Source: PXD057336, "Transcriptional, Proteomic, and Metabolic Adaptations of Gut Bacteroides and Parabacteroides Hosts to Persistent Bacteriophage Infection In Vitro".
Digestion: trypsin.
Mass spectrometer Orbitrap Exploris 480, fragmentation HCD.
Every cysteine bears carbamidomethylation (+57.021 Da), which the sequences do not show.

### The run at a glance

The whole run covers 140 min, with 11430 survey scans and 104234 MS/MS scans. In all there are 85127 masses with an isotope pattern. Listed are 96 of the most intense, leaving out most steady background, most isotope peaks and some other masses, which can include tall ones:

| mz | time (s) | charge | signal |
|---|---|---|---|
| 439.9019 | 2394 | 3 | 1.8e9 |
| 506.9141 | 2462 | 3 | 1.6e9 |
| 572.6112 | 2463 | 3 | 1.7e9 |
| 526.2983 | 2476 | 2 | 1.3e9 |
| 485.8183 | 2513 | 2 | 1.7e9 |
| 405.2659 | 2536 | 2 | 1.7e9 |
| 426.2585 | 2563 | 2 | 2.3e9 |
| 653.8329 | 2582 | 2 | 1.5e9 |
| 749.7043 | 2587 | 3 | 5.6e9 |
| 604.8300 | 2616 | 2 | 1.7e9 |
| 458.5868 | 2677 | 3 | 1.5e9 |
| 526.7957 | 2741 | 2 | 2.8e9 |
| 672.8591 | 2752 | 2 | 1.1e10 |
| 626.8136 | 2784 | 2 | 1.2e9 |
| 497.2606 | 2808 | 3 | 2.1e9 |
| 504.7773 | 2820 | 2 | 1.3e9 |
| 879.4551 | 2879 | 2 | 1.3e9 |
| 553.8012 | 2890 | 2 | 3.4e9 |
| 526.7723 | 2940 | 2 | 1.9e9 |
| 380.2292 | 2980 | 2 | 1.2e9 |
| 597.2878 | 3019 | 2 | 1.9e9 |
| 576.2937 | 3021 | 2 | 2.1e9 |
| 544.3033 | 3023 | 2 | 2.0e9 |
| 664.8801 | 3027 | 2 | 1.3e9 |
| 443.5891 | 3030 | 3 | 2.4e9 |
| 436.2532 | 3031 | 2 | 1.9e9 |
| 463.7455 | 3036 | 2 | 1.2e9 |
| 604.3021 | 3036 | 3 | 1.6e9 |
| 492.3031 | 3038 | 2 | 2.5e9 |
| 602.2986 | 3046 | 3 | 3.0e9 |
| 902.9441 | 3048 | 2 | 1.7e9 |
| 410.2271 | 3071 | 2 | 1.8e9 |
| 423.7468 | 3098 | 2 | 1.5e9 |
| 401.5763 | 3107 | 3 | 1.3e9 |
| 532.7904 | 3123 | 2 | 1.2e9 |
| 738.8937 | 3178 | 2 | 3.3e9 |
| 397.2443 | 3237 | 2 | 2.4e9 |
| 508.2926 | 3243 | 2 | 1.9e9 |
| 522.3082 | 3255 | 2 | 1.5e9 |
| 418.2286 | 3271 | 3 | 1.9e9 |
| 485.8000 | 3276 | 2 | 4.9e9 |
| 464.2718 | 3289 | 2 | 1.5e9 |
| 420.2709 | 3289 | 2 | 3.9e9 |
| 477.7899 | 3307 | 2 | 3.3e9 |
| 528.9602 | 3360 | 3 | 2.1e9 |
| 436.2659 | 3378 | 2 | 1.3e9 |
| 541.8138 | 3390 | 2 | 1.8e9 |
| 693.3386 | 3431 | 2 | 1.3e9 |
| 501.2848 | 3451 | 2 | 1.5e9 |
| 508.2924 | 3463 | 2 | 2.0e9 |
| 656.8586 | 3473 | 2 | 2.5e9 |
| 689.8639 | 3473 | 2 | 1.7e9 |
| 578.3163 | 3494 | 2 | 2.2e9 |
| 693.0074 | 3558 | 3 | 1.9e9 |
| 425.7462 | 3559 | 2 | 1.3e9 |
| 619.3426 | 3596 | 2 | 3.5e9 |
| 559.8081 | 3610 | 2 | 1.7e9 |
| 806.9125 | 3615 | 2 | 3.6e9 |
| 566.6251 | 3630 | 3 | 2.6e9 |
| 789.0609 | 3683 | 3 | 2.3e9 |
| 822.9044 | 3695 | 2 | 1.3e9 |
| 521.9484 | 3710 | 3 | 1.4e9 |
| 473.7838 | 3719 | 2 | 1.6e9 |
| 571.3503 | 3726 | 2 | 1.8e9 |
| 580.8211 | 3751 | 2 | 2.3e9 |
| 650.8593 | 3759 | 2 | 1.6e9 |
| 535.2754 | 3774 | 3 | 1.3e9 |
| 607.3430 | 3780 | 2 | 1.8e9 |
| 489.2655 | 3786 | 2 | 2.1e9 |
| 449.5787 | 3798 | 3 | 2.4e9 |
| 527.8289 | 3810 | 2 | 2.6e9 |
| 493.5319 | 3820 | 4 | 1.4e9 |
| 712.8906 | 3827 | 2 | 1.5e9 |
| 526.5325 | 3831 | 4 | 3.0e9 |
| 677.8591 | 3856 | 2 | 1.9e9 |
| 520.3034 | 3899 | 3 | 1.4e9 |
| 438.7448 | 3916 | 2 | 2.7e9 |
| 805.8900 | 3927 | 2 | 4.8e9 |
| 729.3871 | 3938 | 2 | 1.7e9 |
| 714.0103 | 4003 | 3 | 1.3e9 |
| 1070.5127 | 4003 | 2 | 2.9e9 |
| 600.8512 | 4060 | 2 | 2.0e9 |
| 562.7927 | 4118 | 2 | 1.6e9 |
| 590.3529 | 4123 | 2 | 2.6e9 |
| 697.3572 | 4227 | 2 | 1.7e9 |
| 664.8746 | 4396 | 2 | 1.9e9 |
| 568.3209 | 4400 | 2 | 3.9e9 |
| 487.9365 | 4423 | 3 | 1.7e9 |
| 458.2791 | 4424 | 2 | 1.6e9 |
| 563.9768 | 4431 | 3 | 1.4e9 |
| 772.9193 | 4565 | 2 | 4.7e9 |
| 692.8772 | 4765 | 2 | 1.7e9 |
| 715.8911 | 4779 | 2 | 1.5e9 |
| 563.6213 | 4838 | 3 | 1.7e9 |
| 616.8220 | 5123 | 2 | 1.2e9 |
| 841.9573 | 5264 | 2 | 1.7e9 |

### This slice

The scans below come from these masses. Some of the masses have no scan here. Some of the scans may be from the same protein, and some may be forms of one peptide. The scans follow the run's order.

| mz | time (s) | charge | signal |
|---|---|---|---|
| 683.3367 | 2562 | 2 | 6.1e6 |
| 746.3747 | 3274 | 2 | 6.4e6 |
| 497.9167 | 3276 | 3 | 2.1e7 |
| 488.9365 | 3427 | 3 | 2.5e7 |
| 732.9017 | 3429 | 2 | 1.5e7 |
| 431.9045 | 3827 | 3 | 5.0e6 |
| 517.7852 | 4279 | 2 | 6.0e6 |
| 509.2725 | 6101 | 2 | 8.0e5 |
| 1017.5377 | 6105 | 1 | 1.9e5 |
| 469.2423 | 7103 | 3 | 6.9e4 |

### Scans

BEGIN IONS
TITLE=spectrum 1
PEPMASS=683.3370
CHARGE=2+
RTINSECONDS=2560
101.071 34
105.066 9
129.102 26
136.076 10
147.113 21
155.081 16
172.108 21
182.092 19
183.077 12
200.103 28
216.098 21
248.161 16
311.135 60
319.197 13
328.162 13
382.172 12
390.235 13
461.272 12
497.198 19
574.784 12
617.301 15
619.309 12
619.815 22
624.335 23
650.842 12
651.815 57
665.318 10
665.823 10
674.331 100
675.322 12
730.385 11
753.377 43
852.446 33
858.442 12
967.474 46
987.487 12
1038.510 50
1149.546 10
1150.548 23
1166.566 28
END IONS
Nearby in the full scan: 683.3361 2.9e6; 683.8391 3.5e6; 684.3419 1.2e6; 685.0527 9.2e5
Candidate: QAQADVEYAAATK (99%)
Ions assigned:
precursor-H2O++	674.331
b3-NH3+	311.135
y10+	1038.510
y9+	967.474
y7+	753.377
a1+	101.071
y8+	852.446
y11+	1166.566
b2+	200.103
y1-H2O+	129.102
y6+	624.335
a2+	172.108
y1+	147.113
b2-H2O+	182.092
b5-NH3+	497.198
y2+	248.161
y3+	319.197
y4+	390.235
b3+	328.162
b2-NH3+	183.077
y5+	461.272
y11-H2O++	574.784
y12++	619.309
b4-NH3+	382.172
Y immonium	136.076
y11-NH3+	1149.546

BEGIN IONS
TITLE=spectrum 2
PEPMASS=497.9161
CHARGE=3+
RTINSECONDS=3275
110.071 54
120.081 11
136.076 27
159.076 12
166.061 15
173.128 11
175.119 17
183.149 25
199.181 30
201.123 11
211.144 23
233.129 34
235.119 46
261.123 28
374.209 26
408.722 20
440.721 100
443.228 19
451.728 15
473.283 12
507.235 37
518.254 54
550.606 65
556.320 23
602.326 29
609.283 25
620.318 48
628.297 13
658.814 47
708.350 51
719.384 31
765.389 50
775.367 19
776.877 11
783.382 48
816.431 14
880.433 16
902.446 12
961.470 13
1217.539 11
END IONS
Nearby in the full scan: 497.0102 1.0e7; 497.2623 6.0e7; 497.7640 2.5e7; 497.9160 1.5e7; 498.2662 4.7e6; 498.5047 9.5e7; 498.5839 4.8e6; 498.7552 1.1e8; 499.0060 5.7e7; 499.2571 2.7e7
Candidate: TGTGTISVFGHQMR (90%)
Ions assigned:
H immonium	110.071
y6+	775.367
y1+	175.119
y8+	961.470
y5+	628.297
b2+	159.076
F immonium	120.081
Likely co-fragmented peptide: LPYLANM[Oxidation]R, charge 2, m/z 497.26; its peaks: b2+ 211.144, b3+ 374.209, y4+ 507.235, y5+ 620.318, y6+ 783.382, y7+ 880.433

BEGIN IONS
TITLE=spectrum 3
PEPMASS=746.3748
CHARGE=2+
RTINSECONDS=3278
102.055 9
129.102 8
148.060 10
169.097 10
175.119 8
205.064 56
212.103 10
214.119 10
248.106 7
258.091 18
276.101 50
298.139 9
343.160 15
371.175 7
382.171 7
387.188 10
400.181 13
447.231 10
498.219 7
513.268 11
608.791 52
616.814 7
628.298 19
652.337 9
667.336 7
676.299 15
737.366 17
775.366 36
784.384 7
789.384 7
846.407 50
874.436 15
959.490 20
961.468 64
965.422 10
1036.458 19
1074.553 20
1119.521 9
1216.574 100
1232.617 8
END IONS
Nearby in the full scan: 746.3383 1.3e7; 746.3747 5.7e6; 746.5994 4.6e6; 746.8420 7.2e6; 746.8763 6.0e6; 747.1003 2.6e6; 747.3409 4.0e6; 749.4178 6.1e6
Same neutral mass as scan 2, at another charge and at about the same time. The peaks in common include scan 2's y1+, y5+, y6+ and y8+.
Candidate: TGTGTISVFGHQMR (99%)
Ions assigned:
y8+	961.468
y6+	775.366
y9+	1074.553
y5+	628.298
precursor-H2O++	737.366
y7+	874.436
b5-H2O+	400.181
b6-H2O+	513.268
y1+	175.119
y11+	1232.617
y11++	616.814
y12++	667.336
Likely co-fragmented peptide: M[Oxidation]GAPCIGINDSGGAR, charge 2, m/z 746.34; its peaks: b2+ 205.064, b3+ 276.101, y5+ 447.231, y7+ 676.299, y8+ 789.384, y9+ 846.407, y10+ 959.490, y11+ 1119.521, y12+ 1216.574

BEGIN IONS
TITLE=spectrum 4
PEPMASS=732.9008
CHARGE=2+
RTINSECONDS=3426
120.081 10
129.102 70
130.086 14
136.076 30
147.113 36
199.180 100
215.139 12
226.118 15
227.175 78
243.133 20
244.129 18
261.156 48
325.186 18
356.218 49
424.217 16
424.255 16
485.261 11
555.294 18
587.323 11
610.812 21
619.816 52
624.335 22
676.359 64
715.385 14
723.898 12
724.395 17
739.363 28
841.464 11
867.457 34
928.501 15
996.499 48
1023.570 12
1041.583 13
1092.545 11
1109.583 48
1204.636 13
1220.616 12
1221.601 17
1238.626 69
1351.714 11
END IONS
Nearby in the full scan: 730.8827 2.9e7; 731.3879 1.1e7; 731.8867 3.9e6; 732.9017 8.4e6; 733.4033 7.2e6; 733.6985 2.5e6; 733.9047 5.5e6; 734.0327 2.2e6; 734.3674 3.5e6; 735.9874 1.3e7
Candidate: ILELEKDSIYNK (99%)
Ions assigned:
a2+	199.180
b2+	227.175
y1-H2O+	129.102
y10+	1238.626
y11++	676.359
y10++	619.816
b3+	356.218
y8+	996.499
y2+	261.156
y9+	1109.583
y1+	147.113
y7+	867.457
Y immonium	136.076
y6+	739.363
y5+	624.335
y10-H2O++	610.812
int LE	243.133
y9++	555.294
y2-NH3+	244.129
y10-NH3+	1221.601
precursor-H2O++ iso1	724.395
y3+	424.217
b8+	928.501
y1-NH3+	130.086
b10+	1204.636
b9+	1041.583
y10-H2O+	1220.616
int LE-CO	215.139
b9-H2O+	1023.570
precursor-H2O++	723.898
b7+	841.464
y11+	1351.714
int LELE	485.261

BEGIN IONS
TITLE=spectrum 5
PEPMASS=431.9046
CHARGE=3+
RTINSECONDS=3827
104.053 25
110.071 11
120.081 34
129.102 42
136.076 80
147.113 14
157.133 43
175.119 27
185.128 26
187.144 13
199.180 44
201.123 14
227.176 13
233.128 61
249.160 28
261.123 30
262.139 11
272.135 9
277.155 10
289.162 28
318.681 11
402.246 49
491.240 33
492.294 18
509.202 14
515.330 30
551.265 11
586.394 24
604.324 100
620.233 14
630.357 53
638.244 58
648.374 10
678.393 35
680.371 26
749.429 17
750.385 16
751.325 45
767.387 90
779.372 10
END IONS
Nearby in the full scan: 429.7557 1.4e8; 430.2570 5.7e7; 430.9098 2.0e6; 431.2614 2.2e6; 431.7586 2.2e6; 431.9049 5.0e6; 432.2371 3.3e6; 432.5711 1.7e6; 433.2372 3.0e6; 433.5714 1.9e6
Candidate: MKQYLDLLNR (99%)
Ions assigned:
Y immonium	136.076
y5+	630.357
y3+	402.246
y4+	515.330
y2+	289.162
y1+	175.119
M immonium	104.053
b4+	551.265
b6+	779.372
y2-NH3+	272.135

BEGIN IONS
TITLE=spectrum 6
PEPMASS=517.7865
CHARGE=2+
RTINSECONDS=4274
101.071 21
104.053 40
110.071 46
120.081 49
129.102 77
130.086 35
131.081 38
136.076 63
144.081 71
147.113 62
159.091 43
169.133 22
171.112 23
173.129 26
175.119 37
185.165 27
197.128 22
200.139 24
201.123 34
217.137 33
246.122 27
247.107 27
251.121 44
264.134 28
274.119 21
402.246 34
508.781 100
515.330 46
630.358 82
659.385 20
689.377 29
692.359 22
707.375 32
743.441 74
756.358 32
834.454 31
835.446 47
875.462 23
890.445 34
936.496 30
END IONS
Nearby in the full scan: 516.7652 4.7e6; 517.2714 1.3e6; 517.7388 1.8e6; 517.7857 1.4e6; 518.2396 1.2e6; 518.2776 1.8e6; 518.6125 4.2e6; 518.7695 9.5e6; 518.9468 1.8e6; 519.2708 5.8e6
Against scan 5, this peptide measures about 259.13 Da lighter. The peaks in common include that scan's y1+, y3+, y4+ and y5+.
Candidate: QYLDLLNR (99%)
Ions assigned:
precursor-H2O++	508.781
y5+	630.358
y6+	743.441
Y immonium	136.076
y4+	515.330
y1+	175.119
y3+	402.246
a2+	264.134
a1+	101.071
b2-H2O+	274.119

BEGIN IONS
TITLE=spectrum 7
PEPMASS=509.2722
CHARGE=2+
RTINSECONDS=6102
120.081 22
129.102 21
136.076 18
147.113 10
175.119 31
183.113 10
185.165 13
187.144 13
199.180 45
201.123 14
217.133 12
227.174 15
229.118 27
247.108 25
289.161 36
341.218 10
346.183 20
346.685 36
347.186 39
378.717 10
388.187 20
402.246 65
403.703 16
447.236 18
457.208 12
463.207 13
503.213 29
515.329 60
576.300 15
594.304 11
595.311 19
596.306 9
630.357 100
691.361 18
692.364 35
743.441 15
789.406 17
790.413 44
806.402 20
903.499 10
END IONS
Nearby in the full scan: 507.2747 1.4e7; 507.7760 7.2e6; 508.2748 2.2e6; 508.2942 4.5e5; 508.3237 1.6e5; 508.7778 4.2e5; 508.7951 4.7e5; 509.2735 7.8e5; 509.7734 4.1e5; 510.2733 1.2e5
Compared with scan 6, this peptide measures about 17.03 Da lighter. Recurring here: scan 6's y1+, y3+, y4+, y5+ and y6+.
Candidate: [Gln->pyro-Glu]-QYLDLLNR (99%)
Ions assigned:
y5+	630.357
y3+	402.246
y4+	515.329
int LL-CO	199.180
y2+	289.161
y1+	175.119
b4+	503.213
int LD	229.118
a2+	247.108
b3+	388.187
Y immonium	136.076
y6+	743.441
int LL	227.174
int LD-CO	201.123
int LLN	341.218

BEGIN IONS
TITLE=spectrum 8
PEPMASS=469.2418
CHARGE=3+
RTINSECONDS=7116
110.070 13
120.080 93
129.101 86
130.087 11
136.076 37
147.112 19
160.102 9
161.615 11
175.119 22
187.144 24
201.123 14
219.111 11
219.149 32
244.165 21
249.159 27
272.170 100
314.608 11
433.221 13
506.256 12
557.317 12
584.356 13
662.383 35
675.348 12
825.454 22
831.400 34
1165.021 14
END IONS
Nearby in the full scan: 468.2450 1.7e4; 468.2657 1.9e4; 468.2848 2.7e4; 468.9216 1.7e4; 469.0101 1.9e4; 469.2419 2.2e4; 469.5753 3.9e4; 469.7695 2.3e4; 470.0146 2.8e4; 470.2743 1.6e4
Candidate: unassigned

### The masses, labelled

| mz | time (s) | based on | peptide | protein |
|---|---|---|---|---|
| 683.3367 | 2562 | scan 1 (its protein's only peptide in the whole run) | QAQADVEYAAATK | ATP-dependent RecD-like DNA helicase (A0A6N2WBT8) (rests on one peptide) |
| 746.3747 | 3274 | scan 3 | TGTGTISVFGHQMR | thyA2 |
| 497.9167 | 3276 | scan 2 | TGTGTISVFGHQMR | thyA2 |
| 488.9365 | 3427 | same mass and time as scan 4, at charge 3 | ILELEKDSIYNK | nusA |
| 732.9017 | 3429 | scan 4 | ILELEKDSIYNK | nusA |
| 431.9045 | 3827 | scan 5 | MKQYLDLLNR | thyA2 |
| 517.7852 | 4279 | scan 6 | QYLDLLNR | thyA2 |
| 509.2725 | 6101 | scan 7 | [Gln->pyro-Glu]-QYLDLLNR | thyA2 |
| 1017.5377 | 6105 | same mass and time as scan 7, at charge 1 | [Gln->pyro-Glu]-QYLDLLNR | thyA2 |
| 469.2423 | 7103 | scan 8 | unassigned | - |

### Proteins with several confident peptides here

- Scans 2, 3, 5, 6 and 7: 3 peptides of Thymidylate synthase (thyA2, A0A6N2R713, Bacteroides intestinalis). These scans cover residues 1-10 and 22-35 of its 264 residues.